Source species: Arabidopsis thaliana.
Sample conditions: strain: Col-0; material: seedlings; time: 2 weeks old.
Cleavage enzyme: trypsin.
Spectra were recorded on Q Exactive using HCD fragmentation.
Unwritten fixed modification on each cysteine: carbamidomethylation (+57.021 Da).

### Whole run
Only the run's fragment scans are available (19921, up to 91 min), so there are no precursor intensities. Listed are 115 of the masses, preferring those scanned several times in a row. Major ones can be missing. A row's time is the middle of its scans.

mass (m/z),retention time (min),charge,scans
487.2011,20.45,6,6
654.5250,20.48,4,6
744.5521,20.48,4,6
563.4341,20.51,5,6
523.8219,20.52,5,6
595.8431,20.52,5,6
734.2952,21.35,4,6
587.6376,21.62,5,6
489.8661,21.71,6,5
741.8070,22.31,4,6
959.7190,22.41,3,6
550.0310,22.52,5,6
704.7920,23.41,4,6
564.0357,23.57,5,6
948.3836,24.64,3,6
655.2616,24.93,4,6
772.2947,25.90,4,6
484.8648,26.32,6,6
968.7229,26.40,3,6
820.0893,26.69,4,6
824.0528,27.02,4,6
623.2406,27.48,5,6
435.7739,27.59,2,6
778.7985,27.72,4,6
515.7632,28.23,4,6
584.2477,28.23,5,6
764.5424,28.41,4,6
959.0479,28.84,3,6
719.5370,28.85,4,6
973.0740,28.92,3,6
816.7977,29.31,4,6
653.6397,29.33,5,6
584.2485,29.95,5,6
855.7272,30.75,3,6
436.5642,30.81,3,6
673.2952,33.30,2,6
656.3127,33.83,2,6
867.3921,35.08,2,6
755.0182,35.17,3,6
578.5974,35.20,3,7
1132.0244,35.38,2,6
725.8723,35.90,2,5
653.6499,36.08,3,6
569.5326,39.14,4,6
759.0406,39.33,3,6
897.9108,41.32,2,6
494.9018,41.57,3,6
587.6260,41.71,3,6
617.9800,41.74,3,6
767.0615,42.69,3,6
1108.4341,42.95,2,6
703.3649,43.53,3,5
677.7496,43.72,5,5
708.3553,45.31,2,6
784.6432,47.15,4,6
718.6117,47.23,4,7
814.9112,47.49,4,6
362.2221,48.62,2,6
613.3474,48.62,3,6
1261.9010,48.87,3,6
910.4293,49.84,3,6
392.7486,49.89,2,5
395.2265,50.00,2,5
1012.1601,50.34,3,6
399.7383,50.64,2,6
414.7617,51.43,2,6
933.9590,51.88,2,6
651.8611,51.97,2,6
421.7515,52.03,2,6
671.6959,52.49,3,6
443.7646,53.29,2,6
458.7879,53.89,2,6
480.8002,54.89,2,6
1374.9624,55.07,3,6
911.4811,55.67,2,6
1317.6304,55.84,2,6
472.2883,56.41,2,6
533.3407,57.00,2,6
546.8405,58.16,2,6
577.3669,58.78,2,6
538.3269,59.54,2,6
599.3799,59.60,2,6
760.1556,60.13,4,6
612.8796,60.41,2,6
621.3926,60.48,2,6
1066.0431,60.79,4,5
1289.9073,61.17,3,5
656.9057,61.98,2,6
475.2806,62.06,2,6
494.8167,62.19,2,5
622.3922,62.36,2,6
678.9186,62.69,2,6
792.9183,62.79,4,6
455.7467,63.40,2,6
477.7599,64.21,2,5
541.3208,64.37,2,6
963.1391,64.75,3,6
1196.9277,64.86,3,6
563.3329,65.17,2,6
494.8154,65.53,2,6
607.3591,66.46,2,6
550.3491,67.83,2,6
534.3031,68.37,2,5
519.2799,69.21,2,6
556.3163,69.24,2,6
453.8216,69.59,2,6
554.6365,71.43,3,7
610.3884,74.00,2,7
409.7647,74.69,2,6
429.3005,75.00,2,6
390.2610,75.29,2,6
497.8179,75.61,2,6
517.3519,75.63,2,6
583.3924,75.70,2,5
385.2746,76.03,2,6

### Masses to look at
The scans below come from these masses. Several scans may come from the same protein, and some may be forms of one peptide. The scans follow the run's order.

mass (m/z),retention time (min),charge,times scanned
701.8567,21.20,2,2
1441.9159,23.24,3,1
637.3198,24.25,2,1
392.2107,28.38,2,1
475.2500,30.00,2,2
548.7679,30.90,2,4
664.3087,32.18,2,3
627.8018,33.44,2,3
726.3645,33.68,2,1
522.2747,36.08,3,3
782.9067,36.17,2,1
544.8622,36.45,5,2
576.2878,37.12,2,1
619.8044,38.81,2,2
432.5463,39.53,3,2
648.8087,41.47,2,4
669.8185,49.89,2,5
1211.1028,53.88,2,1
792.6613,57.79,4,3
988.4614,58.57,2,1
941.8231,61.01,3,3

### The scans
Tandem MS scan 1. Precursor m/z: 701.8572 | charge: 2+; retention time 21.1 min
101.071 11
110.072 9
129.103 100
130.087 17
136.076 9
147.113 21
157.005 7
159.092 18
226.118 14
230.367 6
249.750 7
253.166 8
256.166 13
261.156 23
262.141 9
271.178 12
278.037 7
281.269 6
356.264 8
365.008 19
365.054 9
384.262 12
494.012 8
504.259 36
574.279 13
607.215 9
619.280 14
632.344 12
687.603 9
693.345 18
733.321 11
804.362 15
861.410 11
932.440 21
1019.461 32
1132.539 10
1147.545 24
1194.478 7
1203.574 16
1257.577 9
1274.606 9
Explained peaks: Imm-Q = 101.071, y1-H2O = 129.103, y1-NH3 = 130.087, y1 = 147.113, Imm-W = 159.092, b3-H2O = 253.166, int. AAL = 256.166, y2 = 261.156, b3 = 271.178, a4 = 356.264, b4 = 384.262, y4 = 504.259, y5 = 619.280, prec-NH3²⁺ = 693.345, y6 = 733.321, y7 = 804.362, y8 = 932.440, y9 = 1019.461, y10 = 1132.539, y11 = 1203.574, y12-NH3 = 1257.577, y12 = 1274.606
Candidates, best first:
1. KAALSQANN(deam)GWNK	0.95
From: Coilin (COIL, Q8RWK8)

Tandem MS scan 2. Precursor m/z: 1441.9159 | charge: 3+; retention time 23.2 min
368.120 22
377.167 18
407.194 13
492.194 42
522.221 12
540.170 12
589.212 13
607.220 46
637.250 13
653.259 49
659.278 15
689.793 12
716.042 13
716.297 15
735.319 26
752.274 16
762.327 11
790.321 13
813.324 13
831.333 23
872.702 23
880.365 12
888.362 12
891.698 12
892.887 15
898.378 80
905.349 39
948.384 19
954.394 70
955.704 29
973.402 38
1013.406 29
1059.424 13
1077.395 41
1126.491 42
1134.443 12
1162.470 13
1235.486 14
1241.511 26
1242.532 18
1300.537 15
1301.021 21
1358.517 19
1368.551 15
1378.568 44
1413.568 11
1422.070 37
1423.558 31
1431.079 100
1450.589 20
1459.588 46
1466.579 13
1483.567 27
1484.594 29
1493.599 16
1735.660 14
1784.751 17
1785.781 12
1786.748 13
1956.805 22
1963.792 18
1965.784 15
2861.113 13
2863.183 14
Explained peaks: -
Candidates, best first: unidentified

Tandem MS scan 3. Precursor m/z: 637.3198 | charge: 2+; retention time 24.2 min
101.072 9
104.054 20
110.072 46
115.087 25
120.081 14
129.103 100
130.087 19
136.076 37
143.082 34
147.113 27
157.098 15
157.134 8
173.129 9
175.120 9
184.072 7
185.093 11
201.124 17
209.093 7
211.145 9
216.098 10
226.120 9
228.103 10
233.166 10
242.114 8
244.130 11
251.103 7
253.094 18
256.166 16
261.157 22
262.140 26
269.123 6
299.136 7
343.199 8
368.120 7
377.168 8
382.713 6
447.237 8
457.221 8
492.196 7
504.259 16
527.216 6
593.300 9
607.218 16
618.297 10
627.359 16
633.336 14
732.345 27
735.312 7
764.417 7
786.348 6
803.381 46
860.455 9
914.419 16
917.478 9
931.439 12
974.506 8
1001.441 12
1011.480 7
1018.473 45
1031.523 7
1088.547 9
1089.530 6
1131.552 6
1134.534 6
Against scan 1, this peptide measures about 129.07 Da lighter. Recurring here: scan 1's y1, y2 and y4. Shifted by that mass: scan 1's y8 to 803.381 (y7 here).
Explained peaks: Imm-Q = 101.072, a2 = 115.087, y1-H2O = 129.103, y1-NH3 = 130.087, b2 = 143.082, y1 = 147.113, y2-NH3 = 244.130, b3 = 256.166, y2 = 261.157, b4 = 343.199, y3 = 447.237, y4 = 504.259, y5 = 618.297, y6 = 732.345, y7-NH3 = 786.348, y7 = 803.381, y8-NH3 = 914.419, y8 = 931.439, y9-NH3 = 1001.441, y9 = 1018.473, y10 = 1131.552
Candidates, best first:
1. AALSQANNGWNK	0.99
From: Coilin (COIL, Q8RWK8)

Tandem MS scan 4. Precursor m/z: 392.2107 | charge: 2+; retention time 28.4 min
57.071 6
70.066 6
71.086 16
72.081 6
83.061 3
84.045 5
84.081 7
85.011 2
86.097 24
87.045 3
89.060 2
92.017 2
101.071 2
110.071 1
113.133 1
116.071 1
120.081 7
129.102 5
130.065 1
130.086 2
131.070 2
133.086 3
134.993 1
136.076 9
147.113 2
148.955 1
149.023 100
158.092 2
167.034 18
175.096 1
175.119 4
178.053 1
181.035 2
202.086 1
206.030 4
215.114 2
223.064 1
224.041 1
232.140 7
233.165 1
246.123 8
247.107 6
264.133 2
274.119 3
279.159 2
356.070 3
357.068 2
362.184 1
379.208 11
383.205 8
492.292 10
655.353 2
Explained peaks: Imm-L/I = 86.097, a2 = 101.071, Imm-F = 120.081, Imm-Y = 136.076, y1-NH3 = 158.092, y1 = 175.119, y2-NH3 = 215.114, y2 = 232.140, a3 = 264.133, b3-H2O = 274.119, y3-NH3 = 362.184, y3 = 379.208, prec-H2O²⁺ = 383.205, y4 = 492.292, y5 = 655.353
Candidates, best first:
1. GAYLFGR	0.99
From: hypothetical protein (AT9943_LOCUS20782, A0A7G2FCA0)

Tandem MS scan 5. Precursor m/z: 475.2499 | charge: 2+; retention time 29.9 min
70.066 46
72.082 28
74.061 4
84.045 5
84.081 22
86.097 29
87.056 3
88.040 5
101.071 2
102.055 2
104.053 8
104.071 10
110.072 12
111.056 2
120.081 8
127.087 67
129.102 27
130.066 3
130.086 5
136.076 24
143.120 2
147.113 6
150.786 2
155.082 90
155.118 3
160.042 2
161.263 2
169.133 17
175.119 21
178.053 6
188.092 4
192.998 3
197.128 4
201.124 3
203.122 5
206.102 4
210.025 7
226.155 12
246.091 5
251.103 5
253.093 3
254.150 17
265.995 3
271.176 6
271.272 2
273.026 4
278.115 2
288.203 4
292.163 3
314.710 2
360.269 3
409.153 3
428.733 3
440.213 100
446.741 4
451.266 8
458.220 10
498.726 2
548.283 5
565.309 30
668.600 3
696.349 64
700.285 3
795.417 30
Explained peaks: Imm-P = 70.066, Imm-V = 72.082, Imm-L/I = 86.097, Imm-N = 87.056, Imm-M = 104.053, a2 = 127.087, Imm-Y = 136.076, b2 = 155.082, int. PV-CO = 169.133, y1 = 175.119, int. PV = 197.128, a3 = 226.155, int. MN = 246.091, b3 = 254.150, y2-NH3 = 271.176, int. NY = 278.115, y2 = 288.203, int. MNY = 409.153, y7²⁺ = 446.741, y3 = 451.266, y4-NH3 = 548.283, y4 = 565.309, y5 = 696.349, y6 = 795.417
Candidates, best first:
1. GPVMNYLR	0.99
From: Coilin (COIL, Q8RWK8)

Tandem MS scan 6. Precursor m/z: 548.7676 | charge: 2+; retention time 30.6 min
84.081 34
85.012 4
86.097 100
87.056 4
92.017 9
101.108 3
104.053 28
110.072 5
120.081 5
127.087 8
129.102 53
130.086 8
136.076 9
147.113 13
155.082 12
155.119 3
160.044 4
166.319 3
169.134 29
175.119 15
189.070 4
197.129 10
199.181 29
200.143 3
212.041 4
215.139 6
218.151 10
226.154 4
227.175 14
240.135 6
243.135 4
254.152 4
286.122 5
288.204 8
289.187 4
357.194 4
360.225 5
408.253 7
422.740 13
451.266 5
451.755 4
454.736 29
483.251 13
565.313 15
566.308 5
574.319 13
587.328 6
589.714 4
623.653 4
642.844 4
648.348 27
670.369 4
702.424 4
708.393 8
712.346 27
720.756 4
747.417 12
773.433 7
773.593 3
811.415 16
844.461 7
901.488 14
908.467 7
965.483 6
Compared with scan 5, this peptide measures about 147.04 Da heavier. Shared peaks include scan 5's y1, y2, y3 and y4.
Explained peaks: Imm-L/I = 86.097, Imm-N = 87.056, Imm-M = 104.053, Imm-Y = 136.076, y1 = 175.119, b2 = 189.070, int. GPV = 254.152, b3 = 286.122, y2 = 288.204, y7-CH4SO²⁺ = 422.740, y3 = 451.266, y7²⁺ = 454.736, y8²⁺ = 483.251, y4 = 565.313, y5-CH4SO = 648.348, y5 = 712.346, y6-CH4SO = 747.417, y6 = 811.415, y8-CH4SO = 901.488, y7 = 908.467, y8 = 965.483
Candidates, best first:
1. MGPVM(ox)NYLR	0.99
From: Coilin (COIL, Q8RWK8)

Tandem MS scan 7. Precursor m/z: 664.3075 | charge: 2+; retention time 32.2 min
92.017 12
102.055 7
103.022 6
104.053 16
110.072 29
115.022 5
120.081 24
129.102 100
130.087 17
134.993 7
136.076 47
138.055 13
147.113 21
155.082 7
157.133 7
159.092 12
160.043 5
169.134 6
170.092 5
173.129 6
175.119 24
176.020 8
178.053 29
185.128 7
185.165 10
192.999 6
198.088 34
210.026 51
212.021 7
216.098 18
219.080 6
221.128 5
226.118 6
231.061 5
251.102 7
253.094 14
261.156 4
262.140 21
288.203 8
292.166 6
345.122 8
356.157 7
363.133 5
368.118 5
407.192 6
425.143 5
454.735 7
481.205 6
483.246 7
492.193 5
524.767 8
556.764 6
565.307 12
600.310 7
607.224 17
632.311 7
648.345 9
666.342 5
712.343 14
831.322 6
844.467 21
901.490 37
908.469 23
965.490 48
Against scan 6, the neutral mass is about 231.08 Da heavier. Recurring here: that scan's y1, y2, y4, y5, y7, y7²⁺, y8 and y8²⁺.
Explained peaks: Imm-M = 104.053, Imm-Y = 136.076, y1 = 175.119, b3-H2O = 198.088, b3 = 216.098, y2 = 288.203, b4-H2O = 345.122, b5-CH4SO = 356.157, b4 = 363.133, y7²⁺ = 454.735, y8²⁺ = 483.246, y9-CH4SO²⁺ = 524.767, y9²⁺ = 556.764, y4 = 565.307, prec-CH4SO²⁺ = 632.311, y5-CH4SO = 648.345, y5 = 712.343, y7-CH4SO = 844.467, y8-CH4SO = 901.490, y7 = 908.469, y8 = 965.490
Candidates, best first:
1. GSAM(ox)GPVM(ox)NYLR	0.99
From: Coilin (COIL, Q8RWK8)

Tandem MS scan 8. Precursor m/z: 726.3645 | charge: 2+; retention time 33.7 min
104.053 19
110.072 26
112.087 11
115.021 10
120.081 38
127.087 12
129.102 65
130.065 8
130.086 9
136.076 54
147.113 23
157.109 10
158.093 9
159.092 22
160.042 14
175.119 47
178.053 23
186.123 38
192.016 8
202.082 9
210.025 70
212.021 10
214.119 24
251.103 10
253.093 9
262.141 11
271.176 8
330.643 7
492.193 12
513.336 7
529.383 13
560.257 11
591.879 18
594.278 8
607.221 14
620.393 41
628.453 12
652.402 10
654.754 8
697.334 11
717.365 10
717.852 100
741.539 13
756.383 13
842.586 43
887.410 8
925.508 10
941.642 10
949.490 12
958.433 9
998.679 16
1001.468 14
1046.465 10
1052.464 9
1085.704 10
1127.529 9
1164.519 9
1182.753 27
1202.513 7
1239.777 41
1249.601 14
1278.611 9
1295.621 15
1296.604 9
Explained peaks: Imm-M = 104.053, Imm-R-NH3 = 112.087, Imm-Y = 136.076, y1-H2O = 157.109, y1-NH3 = 158.093, y1 = 175.119, y2-NH3 = 271.176, b6 = 560.257, prec-H2O²⁺ = 717.365, prec-NH3²⁺ = 717.852, b8 = 756.383, b9 = 887.410, y8 = 949.490, b10 = 1001.468, b11 = 1164.519, y12-NH3 = 1278.611, y12 = 1295.621
Candidates, best first:
1. RGSAMGPVMNYLR	0.99
From: Coilin (COIL, Q8RWK8)

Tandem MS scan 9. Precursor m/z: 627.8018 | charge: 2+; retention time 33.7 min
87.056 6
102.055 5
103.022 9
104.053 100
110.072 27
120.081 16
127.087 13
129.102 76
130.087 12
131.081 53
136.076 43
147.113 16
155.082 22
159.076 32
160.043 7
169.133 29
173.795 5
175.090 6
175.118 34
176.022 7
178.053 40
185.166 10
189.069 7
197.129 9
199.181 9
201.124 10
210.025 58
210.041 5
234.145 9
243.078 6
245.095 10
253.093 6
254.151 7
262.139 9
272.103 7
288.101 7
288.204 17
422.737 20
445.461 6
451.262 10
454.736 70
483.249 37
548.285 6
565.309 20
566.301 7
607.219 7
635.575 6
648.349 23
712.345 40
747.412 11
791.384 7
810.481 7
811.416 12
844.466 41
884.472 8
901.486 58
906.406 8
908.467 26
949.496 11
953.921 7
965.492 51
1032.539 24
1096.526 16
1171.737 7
Against scan 7, this peptide measures about 73.01 Da lighter. The peaks in common include scan 7's y1, y2, y4, y5, y7, y7²⁺, y8 and y8²⁺.
Explained peaks: Imm-N = 87.056, Imm-M = 104.053, int. GP-CO = 127.087, a2 = 131.081, Imm-Y = 136.076, int. GP = 155.082, b2 = 159.076, int. PV-CO = 169.133, y1 = 175.118, int. MG = 189.069, int. PV = 197.129, int. GPV = 254.151, b3-H2O = 272.103, y2 = 288.204, y7-CH4SO²⁺ = 422.737, y3 = 451.262, y7²⁺ = 454.736, y8²⁺ = 483.249, y4-NH3 = 548.285, y4 = 565.309, y5-CH4SO = 648.349, y5 = 712.345, y6-CH4SO = 747.412, y6 = 811.416, y7-CH4SO = 844.466, y8-CH4SO = 901.486, y7 = 908.467, y8 = 965.492, y9 = 1096.526
Candidates, best first:
1. SAMGPVM(ox)NYLR	0.99
From: Coilin (COIL, Q8RWK8)

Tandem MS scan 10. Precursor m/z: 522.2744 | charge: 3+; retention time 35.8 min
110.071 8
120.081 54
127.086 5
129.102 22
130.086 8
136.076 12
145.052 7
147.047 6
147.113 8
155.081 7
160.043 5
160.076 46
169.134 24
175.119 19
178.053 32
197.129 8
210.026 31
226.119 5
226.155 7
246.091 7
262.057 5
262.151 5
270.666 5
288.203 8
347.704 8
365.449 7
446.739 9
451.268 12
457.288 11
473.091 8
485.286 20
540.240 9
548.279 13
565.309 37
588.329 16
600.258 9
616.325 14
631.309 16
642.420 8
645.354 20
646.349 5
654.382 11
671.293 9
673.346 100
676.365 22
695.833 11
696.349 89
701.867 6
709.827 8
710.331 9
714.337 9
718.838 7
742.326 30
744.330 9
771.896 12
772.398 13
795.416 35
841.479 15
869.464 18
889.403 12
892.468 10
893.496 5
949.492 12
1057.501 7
Against scan 8, this peptide measures about 113.09 Da heavier. Recurring here: that scan's y1 and y8. Shifted by that mass: that scan's b6 to 673.346 (b7 here), b8 to 869.464 (b9 here).
Explained peaks: b2-NH3²⁺ = 127.086, Imm-Y = 136.076, int. GP = 155.081, int. PV-CO = 169.134, y1 = 175.119, int. PV = 197.129, int. MN = 246.091, y2 = 288.203, y7²⁺ = 446.739, y3 = 451.268, a5 = 457.288, b5 = 485.286, y4-NH3 = 548.279, y4 = 565.309, a6 = 588.329, b6 = 616.325, a7 = 645.354, b7 = 673.346, y5 = 696.349, y6 = 795.416, b9 = 869.464, y7 = 892.468, y8 = 949.492
Candidates, best first:
1. LRGSAMGPVMNYLR	0.99
From: Coilin (COIL, Q8RWK8)

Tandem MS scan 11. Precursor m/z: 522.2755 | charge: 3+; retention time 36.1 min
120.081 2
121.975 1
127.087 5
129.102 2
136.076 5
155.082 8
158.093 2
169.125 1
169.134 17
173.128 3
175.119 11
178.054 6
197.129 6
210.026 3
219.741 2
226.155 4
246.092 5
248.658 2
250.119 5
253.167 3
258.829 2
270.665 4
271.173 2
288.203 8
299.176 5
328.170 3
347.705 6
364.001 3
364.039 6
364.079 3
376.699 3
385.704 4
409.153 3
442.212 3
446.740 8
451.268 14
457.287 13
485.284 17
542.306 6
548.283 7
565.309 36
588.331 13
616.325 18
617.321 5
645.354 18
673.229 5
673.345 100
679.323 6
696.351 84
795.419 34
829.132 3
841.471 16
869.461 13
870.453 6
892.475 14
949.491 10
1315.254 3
Same precursor as scan 10 and at about the same time. The peaks in common include that scan's y2, y3, y4, y5, y6, y7, y7²⁺ and y8.
Explained peaks: b2-NH3²⁺ = 127.087, Imm-Y = 136.076, int. GP = 155.082, y1-NH3 = 158.093, int. PV-CO = 169.134, y1 = 175.119, int. PV = 197.129, int. MN = 246.092, b2-NH3 = 253.167, y2 = 288.203, b7-H2O²⁺ = 328.170, b8-H2O²⁺ = 376.699, b8²⁺ = 385.704, int. MNY = 409.153, int. PVMN = 442.212, y7²⁺ = 446.740, y3 = 451.268, a5 = 457.287, b5 = 485.284, y4-NH3 = 548.283, y4 = 565.309, a6 = 588.331, b6 = 616.325, a7 = 645.354, b7 = 673.345, y5-NH3 = 679.323, y5 = 696.351, y6 = 795.419, a9 = 841.471, b9 = 869.461, y7 = 892.475, y8 = 949.491
Candidates, best first:
1. LRGSAMGPVMNYLR	0.99
From: Coilin (COIL, Q8RWK8)

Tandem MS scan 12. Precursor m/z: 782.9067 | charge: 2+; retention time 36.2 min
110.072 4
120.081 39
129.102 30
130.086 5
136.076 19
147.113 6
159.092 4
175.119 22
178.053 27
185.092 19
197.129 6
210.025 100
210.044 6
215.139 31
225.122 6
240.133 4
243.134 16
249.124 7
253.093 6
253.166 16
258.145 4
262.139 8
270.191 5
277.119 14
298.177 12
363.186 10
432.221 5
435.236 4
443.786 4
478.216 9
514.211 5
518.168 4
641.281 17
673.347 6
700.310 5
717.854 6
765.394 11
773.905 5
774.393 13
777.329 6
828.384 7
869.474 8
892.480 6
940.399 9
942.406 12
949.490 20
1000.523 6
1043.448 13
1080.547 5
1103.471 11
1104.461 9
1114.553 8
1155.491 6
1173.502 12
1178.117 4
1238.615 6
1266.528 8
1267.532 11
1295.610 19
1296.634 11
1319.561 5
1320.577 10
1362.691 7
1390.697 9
Same neutral mass as scan 10, at another charge and at about the same time. Shared peaks include that scan's b7, b9, y1, y7 and y8.
Explained peaks: Imm-Y = 136.076, y1 = 175.119, b2-NH3 = 253.166, b2 = 270.191, b9²⁺ = 435.236, b7 = 673.347, y13-NH3²⁺ = 717.854, prec-H2O²⁺ = 773.905, prec-NH3²⁺ = 774.393, b9 = 869.474, y7 = 892.480, y8 = 949.490, b10 = 1000.523, y9 = 1080.547, b11 = 1114.553, y11 = 1238.615, y12 = 1295.610, b13 = 1390.697
Candidates, best first:
1. LRGSAMGPVMNYLR	0.99
From: Coilin (COIL, Q8RWK8)

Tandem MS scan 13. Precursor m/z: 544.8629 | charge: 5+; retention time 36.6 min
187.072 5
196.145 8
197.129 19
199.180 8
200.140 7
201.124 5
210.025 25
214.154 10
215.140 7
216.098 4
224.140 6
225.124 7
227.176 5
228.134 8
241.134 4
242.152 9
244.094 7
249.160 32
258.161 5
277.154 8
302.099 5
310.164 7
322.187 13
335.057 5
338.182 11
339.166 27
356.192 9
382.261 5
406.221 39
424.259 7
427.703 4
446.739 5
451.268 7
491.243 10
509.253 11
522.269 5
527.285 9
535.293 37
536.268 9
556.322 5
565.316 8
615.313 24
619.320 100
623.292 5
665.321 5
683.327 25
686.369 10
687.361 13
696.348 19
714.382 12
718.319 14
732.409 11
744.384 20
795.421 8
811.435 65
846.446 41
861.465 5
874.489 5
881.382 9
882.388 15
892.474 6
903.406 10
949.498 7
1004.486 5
Explained peaks: y7²⁺ = 446.739, y3 = 451.268, y14³⁺ = 522.269, y4 = 565.316, y5 = 696.348, y6 = 795.421, y7 = 892.474, y8 = 949.498
Candidates, best first:
1. GSSSGGSWSYKALRGSAMGPVMNYLR picked at isotope +1	0.90
From: Coilin (COIL, Q8RWK8)

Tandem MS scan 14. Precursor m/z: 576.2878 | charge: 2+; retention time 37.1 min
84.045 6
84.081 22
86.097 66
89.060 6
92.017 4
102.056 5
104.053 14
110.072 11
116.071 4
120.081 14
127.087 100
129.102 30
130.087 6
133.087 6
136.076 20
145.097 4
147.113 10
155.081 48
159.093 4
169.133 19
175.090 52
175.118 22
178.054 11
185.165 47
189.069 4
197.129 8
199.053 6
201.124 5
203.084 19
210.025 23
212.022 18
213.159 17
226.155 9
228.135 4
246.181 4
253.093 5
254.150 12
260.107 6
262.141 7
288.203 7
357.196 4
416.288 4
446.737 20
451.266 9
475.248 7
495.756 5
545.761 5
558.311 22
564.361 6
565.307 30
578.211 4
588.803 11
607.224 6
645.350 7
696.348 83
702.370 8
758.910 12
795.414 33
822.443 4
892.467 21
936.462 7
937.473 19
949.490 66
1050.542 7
Relative to scan 5, the neutral mass is about 202.08 Da heavier. The peaks in common include scan 5's y1, y2, y3, y4, y5, y6 and y7²⁺.
Explained peaks: Imm-L/I = 86.097, Imm-M = 104.053, int. GP-CO = 127.087, Imm-Y = 136.076, int. GP = 155.081, int. PV-CO = 169.133, a2 = 175.090, y1 = 175.118, int. MG = 189.069, int. PV = 197.129, b2 = 203.084, int. GPV = 254.150, b3 = 260.107, y2 = 288.203, y7²⁺ = 446.737, y3 = 451.266, y8²⁺ = 475.248, y4 = 565.307, y5 = 696.348, y6 = 795.414, y7 = 892.467, y8 = 949.490
Candidates, best first:
1. AMGPVMNYLR	0.99
From: Coilin (COIL, Q8RWK8)

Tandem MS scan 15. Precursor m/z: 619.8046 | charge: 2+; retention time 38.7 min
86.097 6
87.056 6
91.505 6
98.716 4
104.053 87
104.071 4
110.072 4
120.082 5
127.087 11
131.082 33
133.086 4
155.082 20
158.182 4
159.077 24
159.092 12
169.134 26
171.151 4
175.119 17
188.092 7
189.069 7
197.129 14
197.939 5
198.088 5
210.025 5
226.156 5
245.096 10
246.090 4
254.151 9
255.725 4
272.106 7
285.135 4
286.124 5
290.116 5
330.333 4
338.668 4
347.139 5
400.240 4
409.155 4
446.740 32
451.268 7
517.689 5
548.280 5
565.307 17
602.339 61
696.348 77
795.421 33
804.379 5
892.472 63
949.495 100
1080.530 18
Compared with scan 9, the neutral mass is about 15.99 Da lighter. The peaks in common include that scan's b2, y1, y3 and y4. Moved by the same mass, divided by the ion's charge: that scan's y5 to 696.348, y6 to 795.421, y7 to 892.472, y7²⁺ to 446.740, y8 to 949.495.
Explained peaks: Imm-L/I = 86.097, Imm-N = 87.056, Imm-M = 104.053, int. GP-CO = 127.087, a2 = 131.082, int. GP = 155.082, b2 = 159.077, int. PV-CO = 169.134, y1 = 175.119, int. MG = 189.069, int. PV = 197.129, int. MN = 246.090, int. GPV = 254.151, b3-H2O = 272.106, int. MGP = 286.124, b3 = 290.116, b4 = 347.139, int. MNY = 409.155, y7²⁺ = 446.740, y3 = 451.268, y4-NH3 = 548.280, y4 = 565.307, y5 = 696.348, y6 = 795.421, y7 = 892.472, y8 = 949.495, y9 = 1080.530
Candidates, best first:
1. SAMGPVMNYLR	0.99
From: Coilin (COIL, Q8RWK8)

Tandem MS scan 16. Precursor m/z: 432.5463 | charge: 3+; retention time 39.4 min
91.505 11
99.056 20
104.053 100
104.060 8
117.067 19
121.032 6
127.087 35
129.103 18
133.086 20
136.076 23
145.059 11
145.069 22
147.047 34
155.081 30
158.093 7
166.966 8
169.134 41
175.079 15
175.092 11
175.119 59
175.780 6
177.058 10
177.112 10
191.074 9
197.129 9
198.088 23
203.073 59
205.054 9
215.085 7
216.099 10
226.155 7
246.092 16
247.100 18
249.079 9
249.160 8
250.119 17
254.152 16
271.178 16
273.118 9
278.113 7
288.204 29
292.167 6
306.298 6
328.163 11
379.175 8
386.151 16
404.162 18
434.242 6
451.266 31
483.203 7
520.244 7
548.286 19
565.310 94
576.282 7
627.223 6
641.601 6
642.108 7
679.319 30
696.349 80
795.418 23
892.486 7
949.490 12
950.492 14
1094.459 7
Relative to scan 7, this peptide measures about 31.98 Da lighter. Recurring here: scan 7's b3, y1, y2 and y4.
Explained peaks: Imm-M = 104.053, a2 = 117.067, int. GP-CO = 127.087, Imm-Y = 136.076, b2 = 145.059, int. GP = 155.081, y1-NH3 = 158.093, int. PV-CO = 169.134, y1 = 175.119, int. PV = 197.129, b3-H2O = 198.088, b3 = 216.099, int. MN = 246.092, int. NY-CO = 250.119, int. GPV = 254.152, y2-NH3 = 271.178, int. NY = 278.113, y2 = 288.204, b5-H2O = 386.151, b5 = 404.162, y3-NH3 = 434.242, y3 = 451.266, b6-H2O = 483.203, y4-NH3 = 548.286, y4 = 565.310, y10²⁺ = 576.282, y5-NH3 = 679.319, y5 = 696.349, y6 = 795.418, y8 = 949.490, y8+i = 950.492
Candidates, best first:
1. GSAMGPVMNYLR	0.99
From: Coilin (COIL, Q8RWK8)

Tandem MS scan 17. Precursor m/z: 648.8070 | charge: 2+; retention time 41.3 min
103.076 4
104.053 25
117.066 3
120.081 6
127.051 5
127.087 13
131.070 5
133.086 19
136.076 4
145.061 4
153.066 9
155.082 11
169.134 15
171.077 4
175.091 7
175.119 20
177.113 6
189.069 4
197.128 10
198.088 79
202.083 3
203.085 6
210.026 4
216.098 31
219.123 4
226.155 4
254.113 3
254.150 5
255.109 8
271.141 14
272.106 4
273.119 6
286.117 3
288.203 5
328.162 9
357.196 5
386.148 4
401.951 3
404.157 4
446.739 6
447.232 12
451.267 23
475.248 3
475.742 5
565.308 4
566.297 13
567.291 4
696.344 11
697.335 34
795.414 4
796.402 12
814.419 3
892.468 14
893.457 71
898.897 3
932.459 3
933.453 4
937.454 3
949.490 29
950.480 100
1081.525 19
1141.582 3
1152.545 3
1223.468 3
Against scan 16, this peptide measures about 0.98 Da heavier. Recurring here: that scan's b2, b3, b5, y1, y2 and y3. Shifted by that mass: that scan's y4 to 566.297, y5 to 697.335, y6 to 796.402, y8 to 950.480.
Explained peaks: Imm-M = 104.053, a2 = 117.066, b2-H2O = 127.051, int. GP-CO = 127.087, Imm-Y = 136.076, b2 = 145.061, int. GP = 155.082, int. PV-CO = 169.134, int. AM-CO = 175.091, y1 = 175.119, int. MG = 189.069, int. PV = 197.128, b3-H2O = 198.088, int. AM = 203.085, b3 = 216.098, int. GPV = 254.150, y2 = 288.203, b5-H2O = 386.148, b5 = 404.157, y7²⁺ = 447.232, y3 = 451.267, y8²⁺ = 475.742, y4 = 566.297, y5 = 697.335, y6 = 796.402, y7 = 893.457, y8-NH3 = 933.453, y8 = 950.480, y9 = 1081.525
Candidates, best first:
1. GSAMGPVMN(deam)YLR	0.98
From: Coilin (COIL, Q8RWK8)

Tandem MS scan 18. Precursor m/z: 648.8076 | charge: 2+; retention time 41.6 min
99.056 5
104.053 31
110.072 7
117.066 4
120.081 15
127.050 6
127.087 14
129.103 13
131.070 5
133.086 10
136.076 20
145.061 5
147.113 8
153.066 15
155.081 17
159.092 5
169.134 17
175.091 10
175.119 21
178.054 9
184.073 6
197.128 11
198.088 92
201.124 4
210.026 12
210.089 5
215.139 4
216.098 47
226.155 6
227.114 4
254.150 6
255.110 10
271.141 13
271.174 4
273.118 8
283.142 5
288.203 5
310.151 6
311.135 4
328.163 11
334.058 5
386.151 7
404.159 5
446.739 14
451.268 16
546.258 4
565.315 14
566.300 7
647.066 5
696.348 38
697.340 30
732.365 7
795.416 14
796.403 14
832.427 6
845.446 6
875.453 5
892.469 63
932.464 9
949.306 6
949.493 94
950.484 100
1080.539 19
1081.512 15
Explained peaks: Imm-M = 104.053, a2 = 117.066, b2-H2O = 127.050, int. GP-CO = 127.087, Imm-Y = 136.076, b2 = 145.061, int. GP = 155.081, int. PV-CO = 169.134, y1 = 175.119, int. PV = 197.128, b3-H2O = 198.088, b3 = 216.098, int. GPV = 254.150, y2-NH3 = 271.174, y2 = 288.203, b5-H2O = 386.151, b5 = 404.159, y7²⁺ = 446.739, y3 = 451.268, y4 = 565.315, y5 = 696.348, y6 = 795.416, y7-NH3 = 875.453, y7 = 892.469, y8-NH3 = 932.464, y8 = 949.493, y9 = 1080.539
Candidates, best first:
1. GSAMGPVMNYLR picked at isotope +1	0.85
2. something unlisted	0.15
From: Coilin (COIL, Q8RWK8)

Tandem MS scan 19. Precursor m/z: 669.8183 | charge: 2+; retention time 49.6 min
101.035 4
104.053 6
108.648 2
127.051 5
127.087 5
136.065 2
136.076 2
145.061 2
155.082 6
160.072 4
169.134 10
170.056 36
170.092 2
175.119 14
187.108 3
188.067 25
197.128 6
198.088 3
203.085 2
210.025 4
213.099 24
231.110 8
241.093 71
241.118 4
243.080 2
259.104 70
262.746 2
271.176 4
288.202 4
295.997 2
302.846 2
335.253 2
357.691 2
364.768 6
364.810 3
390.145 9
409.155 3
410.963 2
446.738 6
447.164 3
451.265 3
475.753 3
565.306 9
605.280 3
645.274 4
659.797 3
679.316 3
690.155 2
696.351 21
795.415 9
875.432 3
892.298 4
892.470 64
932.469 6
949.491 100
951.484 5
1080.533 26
Relative to scan 16, this peptide measures about 43.00 Da heavier. The peaks in common include that scan's y1, y2, y3, y4, y5, y6 and y8. Shifted by that mass: that scan's b2 to 188.067, b3 to 259.104, b5 to 447.164.
Explained peaks: b1 = 101.035, Imm-M = 104.053, int. GP-CO = 127.087, Imm-Y = 136.076, int. GP = 155.082, a2 = 160.072, int. PV-CO = 169.134, b2-H2O = 170.056, y1 = 175.119, b2 = 188.067, int. PV = 197.128, int. AM = 203.085, a3 = 231.110, b3-H2O = 241.093, b3 = 259.104, y2-NH3 = 271.176, y2 = 288.202, b4 = 390.145, int. MNY = 409.155, y7²⁺ = 446.738, b5 = 447.164, y3 = 451.265, y4 = 565.306, y5-NH3 = 679.316, y5 = 696.351, y6 = 795.415, y7-NH3 = 875.432, y7 = 892.470, y8-NH3 = 932.469, y8 = 949.491, y9 = 1080.533
Candidates, best first:
1. (carb)-GSAMGPVMNYLR	0.90
From: Coilin (COIL, Q8RWK8)

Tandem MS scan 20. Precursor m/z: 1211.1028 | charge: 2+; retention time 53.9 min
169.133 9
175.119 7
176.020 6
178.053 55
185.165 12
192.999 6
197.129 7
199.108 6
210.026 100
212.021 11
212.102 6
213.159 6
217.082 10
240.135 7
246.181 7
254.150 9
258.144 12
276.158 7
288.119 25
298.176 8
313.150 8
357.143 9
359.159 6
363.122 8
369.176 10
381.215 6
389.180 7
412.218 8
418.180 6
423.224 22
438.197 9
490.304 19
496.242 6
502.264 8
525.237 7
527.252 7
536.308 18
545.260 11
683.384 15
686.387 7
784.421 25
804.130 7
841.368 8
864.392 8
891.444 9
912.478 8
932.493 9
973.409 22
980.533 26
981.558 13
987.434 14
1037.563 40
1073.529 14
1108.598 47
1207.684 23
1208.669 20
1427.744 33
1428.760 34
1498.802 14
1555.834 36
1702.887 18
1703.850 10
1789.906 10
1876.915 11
Explained peaks: int. PV-CO = 169.133, int. PV = 197.129, int. SE = 217.082, b3-H2O = 240.135, int. GPV = 254.150, b3 = 258.144, y2 = 276.158, int. SEA = 288.119, int. PVT = 298.176, b4-H2O = 369.176, y3 = 423.224, b6-H2O = 527.252, y4 = 536.308, b6 = 545.260, y5 = 683.384, y6 = 784.421, y8 = 980.533, y9 = 1037.563, y21-H2O²⁺ = 1073.529, y10 = 1108.598, y11 = 1207.684, y13 = 1427.744, y14 = 1498.802, y15 = 1555.834, y16 = 1702.887, y17 = 1789.906, y18 = 1876.915
Candidates, best first:
1. AVSEASSSFGAGYVAGPVTFIFEK	0.99
From: Plasma membrane-associated cation-binding protein 1 (PCAP1, Q96262)

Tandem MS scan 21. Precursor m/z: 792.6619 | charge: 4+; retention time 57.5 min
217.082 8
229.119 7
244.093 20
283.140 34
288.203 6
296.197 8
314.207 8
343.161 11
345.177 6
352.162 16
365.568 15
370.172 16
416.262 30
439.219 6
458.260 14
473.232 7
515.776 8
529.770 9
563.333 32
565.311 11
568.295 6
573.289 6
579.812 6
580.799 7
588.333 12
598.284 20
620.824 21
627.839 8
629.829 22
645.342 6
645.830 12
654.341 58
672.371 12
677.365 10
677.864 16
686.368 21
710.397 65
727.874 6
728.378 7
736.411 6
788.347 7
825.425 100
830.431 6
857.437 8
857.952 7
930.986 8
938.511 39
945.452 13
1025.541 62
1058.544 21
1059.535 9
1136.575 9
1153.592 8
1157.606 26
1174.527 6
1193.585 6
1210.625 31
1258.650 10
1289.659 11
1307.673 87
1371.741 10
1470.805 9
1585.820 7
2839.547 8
Explained peaks: b2 = 217.082, int. DI = 229.119, int. DQ = 244.093, int. PGQ = 283.140, y2 = 288.203, int. IVT-H2O = 296.197, int. IVT = 314.207, int. VDQ = 343.161, b3 = 345.177, int. PGQS = 370.172, y4 = 416.262, b4 = 458.260, b8²⁺ = 473.232, b9²⁺ = 529.770, y5 = 563.333, y10-H2O²⁺ = 568.295, int. PGQSID = 598.284, b11-H2O²⁺ = 620.824, b11²⁺ = 629.829, y12-H2O²⁺ = 645.342, y12-NH3²⁺ = 645.830, y12²⁺ = 654.341, b12-H2O²⁺ = 677.365, b12-NH3²⁺ = 677.864, b12²⁺ = 686.368, y6 = 710.397, y13²⁺ = 727.874, y13²⁺+i = 728.378, y7 = 825.425, b7 = 830.431, b15²⁺ = 857.437, b16²⁺ = 930.986, y8 = 938.511, b8 = 945.452, y9 = 1025.541, b9 = 1058.544, y10-NH3 = 1136.575, y10 = 1153.592, b10 = 1157.606, y11-NH3 = 1193.585, y11 = 1210.625, b11 = 1258.650, y12-H2O = 1289.659, y12 = 1307.673, b12 = 1371.741, b13 = 1470.805, b14 = 1585.820
Candidates, best first:
1. TDKIKDEDIVTLVDQFPGQSIDFFGALR	0.99
From: Ribulose bisphosphate carboxylase/oxygenase activase, chloroplastic (RCA, P10896)

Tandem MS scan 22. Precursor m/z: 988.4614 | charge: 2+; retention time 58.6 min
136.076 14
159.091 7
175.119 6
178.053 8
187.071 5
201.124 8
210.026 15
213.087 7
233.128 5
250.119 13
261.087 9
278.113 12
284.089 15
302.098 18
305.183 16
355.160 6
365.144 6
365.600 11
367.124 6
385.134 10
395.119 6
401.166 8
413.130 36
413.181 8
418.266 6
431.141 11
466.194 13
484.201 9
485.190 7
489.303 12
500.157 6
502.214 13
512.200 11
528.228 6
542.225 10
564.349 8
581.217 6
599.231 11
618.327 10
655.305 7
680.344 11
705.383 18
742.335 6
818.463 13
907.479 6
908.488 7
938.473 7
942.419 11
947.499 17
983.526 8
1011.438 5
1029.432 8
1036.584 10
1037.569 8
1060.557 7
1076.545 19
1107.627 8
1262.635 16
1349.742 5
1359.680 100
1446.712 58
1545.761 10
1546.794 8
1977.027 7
Explained peaks: Imm-W = 159.091, int. GE = 187.071, y2-NH3 = 201.124, b3-H2O = 284.089, b3 = 302.098, y3 = 305.183, int. N(deam)GEV = 401.166, b4-H2O = 413.130, int. PWE = 413.181, y4 = 418.266, b4 = 431.141, y5 = 489.303, b5-H2O = 512.200, int. PWEE = 542.225, b6-H2O = 599.231, int. PWEEL = 655.305, y12²⁺ = 680.344, y7 = 705.383, int. PWEELS = 742.335, y8 = 818.463, y9 = 947.499, y10 = 1076.545, y11 = 1262.635, y12 = 1359.680, y13 = 1446.712
Candidates, best first:
1. EN(deam)GEVSPWEELSEALSAK	0.95
From: Coilin (COIL, Q8RWK8)

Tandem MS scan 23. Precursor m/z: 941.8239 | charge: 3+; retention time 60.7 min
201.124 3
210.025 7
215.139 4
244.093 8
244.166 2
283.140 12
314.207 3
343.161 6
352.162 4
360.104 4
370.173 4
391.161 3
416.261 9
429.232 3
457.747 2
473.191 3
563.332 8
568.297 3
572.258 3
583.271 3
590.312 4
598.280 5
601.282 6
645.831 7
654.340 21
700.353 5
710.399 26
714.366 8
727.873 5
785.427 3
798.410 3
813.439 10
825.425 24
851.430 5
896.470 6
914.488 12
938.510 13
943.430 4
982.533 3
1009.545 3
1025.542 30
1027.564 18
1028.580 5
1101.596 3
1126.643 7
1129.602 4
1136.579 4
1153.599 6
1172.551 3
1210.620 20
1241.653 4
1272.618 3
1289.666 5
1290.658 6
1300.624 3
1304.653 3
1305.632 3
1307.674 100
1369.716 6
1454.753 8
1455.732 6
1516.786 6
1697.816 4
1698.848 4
Relative to scan 21, this peptide measures about 344.17 Da lighter. Shared peaks include scan 21's y7, y8, y9, y10, y11, y12, y12²⁺ and y13²⁺. Moved by the same mass, divided by the ion's charge: that scan's b8 to 601.282 (b5 here), b9 to 714.366 (b6 here), b10 to 813.439 (b7 here), b11 to 914.488 (b8 here), b11²⁺ to 457.747 (b8²⁺ here).
Explained peaks: int. VT = 201.124, int. TL = 215.139, int. DQ = 244.093, int. PGQ = 283.140, int. IVT = 314.207, int. VDQ = 343.161, int. DED = 360.104, int. PGQS = 370.173, int. DQF = 391.161, y4 = 416.261, int. DIVT = 429.232, b8²⁺ = 457.747, int. DEDI = 473.191, y5 = 563.332, y10-H2O²⁺ = 568.297, b5-H2O = 583.271, int. PGQSID = 598.280, b5 = 601.282, y12-NH3²⁺ = 645.831, y12²⁺ = 654.340, y6 = 710.399, b6 = 714.366, y13²⁺ = 727.873, b14-H2O²⁺ = 798.410, b7 = 813.439, y7 = 825.425, b8-H2O = 896.470, b8 = 914.488, y8 = 938.510, b9-H2O = 1009.545, y9 = 1025.542, b9 = 1027.564, b10 = 1126.643, y10-NH3 = 1136.579, y10 = 1153.599, y11 = 1210.620, b11 = 1241.653, y12-H2O = 1289.666, y12-NH3 = 1290.658, y12 = 1307.674, b12 = 1369.716, y13 = 1454.753, b13 = 1516.786, y15 = 1697.816
Candidates, best first:
1. IKDEDIVTLVDQFPGQSIDFFGALR	0.99
From: Ribulose bisphosphate carboxylase/oxygenase activase, chloroplastic (RCA, P10896)

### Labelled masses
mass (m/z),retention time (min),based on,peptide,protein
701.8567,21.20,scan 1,KAALSQANN(deam)GWNK,COIL
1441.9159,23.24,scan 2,not assigned,-
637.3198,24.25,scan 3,AALSQANNGWNK,COIL
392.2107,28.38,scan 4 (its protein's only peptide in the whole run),GAYLFGR,hypothetical protein (A0A7G2FCA0) (rests on one peptide)
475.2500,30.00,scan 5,GPVMNYLR,COIL
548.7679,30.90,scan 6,MGPVM(ox)NYLR,COIL
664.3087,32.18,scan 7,GSAM(ox)GPVM(ox)NYLR,COIL
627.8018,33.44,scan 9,SAMGPVM(ox)NYLR,COIL
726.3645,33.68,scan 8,RGSAMGPVMNYLR,COIL
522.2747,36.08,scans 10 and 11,LRGSAMGPVMNYLR,COIL
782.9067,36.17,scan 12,LRGSAMGPVMNYLR,COIL
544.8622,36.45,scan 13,GSSSGGSWSYKALRGSAMGPVMNYLR picked at isotope +1,COIL
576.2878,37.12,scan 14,AMGPVMNYLR,COIL
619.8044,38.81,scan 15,SAMGPVMNYLR,COIL
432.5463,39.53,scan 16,GSAMGPVMNYLR,COIL
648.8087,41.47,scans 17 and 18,GSAMGPVMN(deam)YLR,COIL
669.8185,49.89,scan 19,(carb)-GSAMGPVMNYLR,COIL
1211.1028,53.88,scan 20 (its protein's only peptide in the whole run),AVSEASSSFGAGYVAGPVTFIFEK,PCAP1 (rests on one peptide)
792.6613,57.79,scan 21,TDKIKDEDIVTLVDQFPGQSIDFFGALR,RCA
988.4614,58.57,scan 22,EN(deam)GEVSPWEELSEALSAK,COIL
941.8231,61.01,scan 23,IKDEDIVTLVDQFPGQSIDFFGALR,RCA

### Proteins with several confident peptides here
- Scans 1, 3, 5, 6, 7, 8, 9, 10, 11, 12, 13, 14, 15, 16, 17, 18, 19 and 22: 11 peptides of Coilin (COIL, Q8RWK8). These scans cover residues 546-576 and 578-603 of its 608 residues.
- Scans 21 and 23: 2 peptides of Ribulose bisphosphate carboxylase/oxygenase activase, chloroplastic (RCA, P10896). These scans cover residues 322-349 of its 474 residues.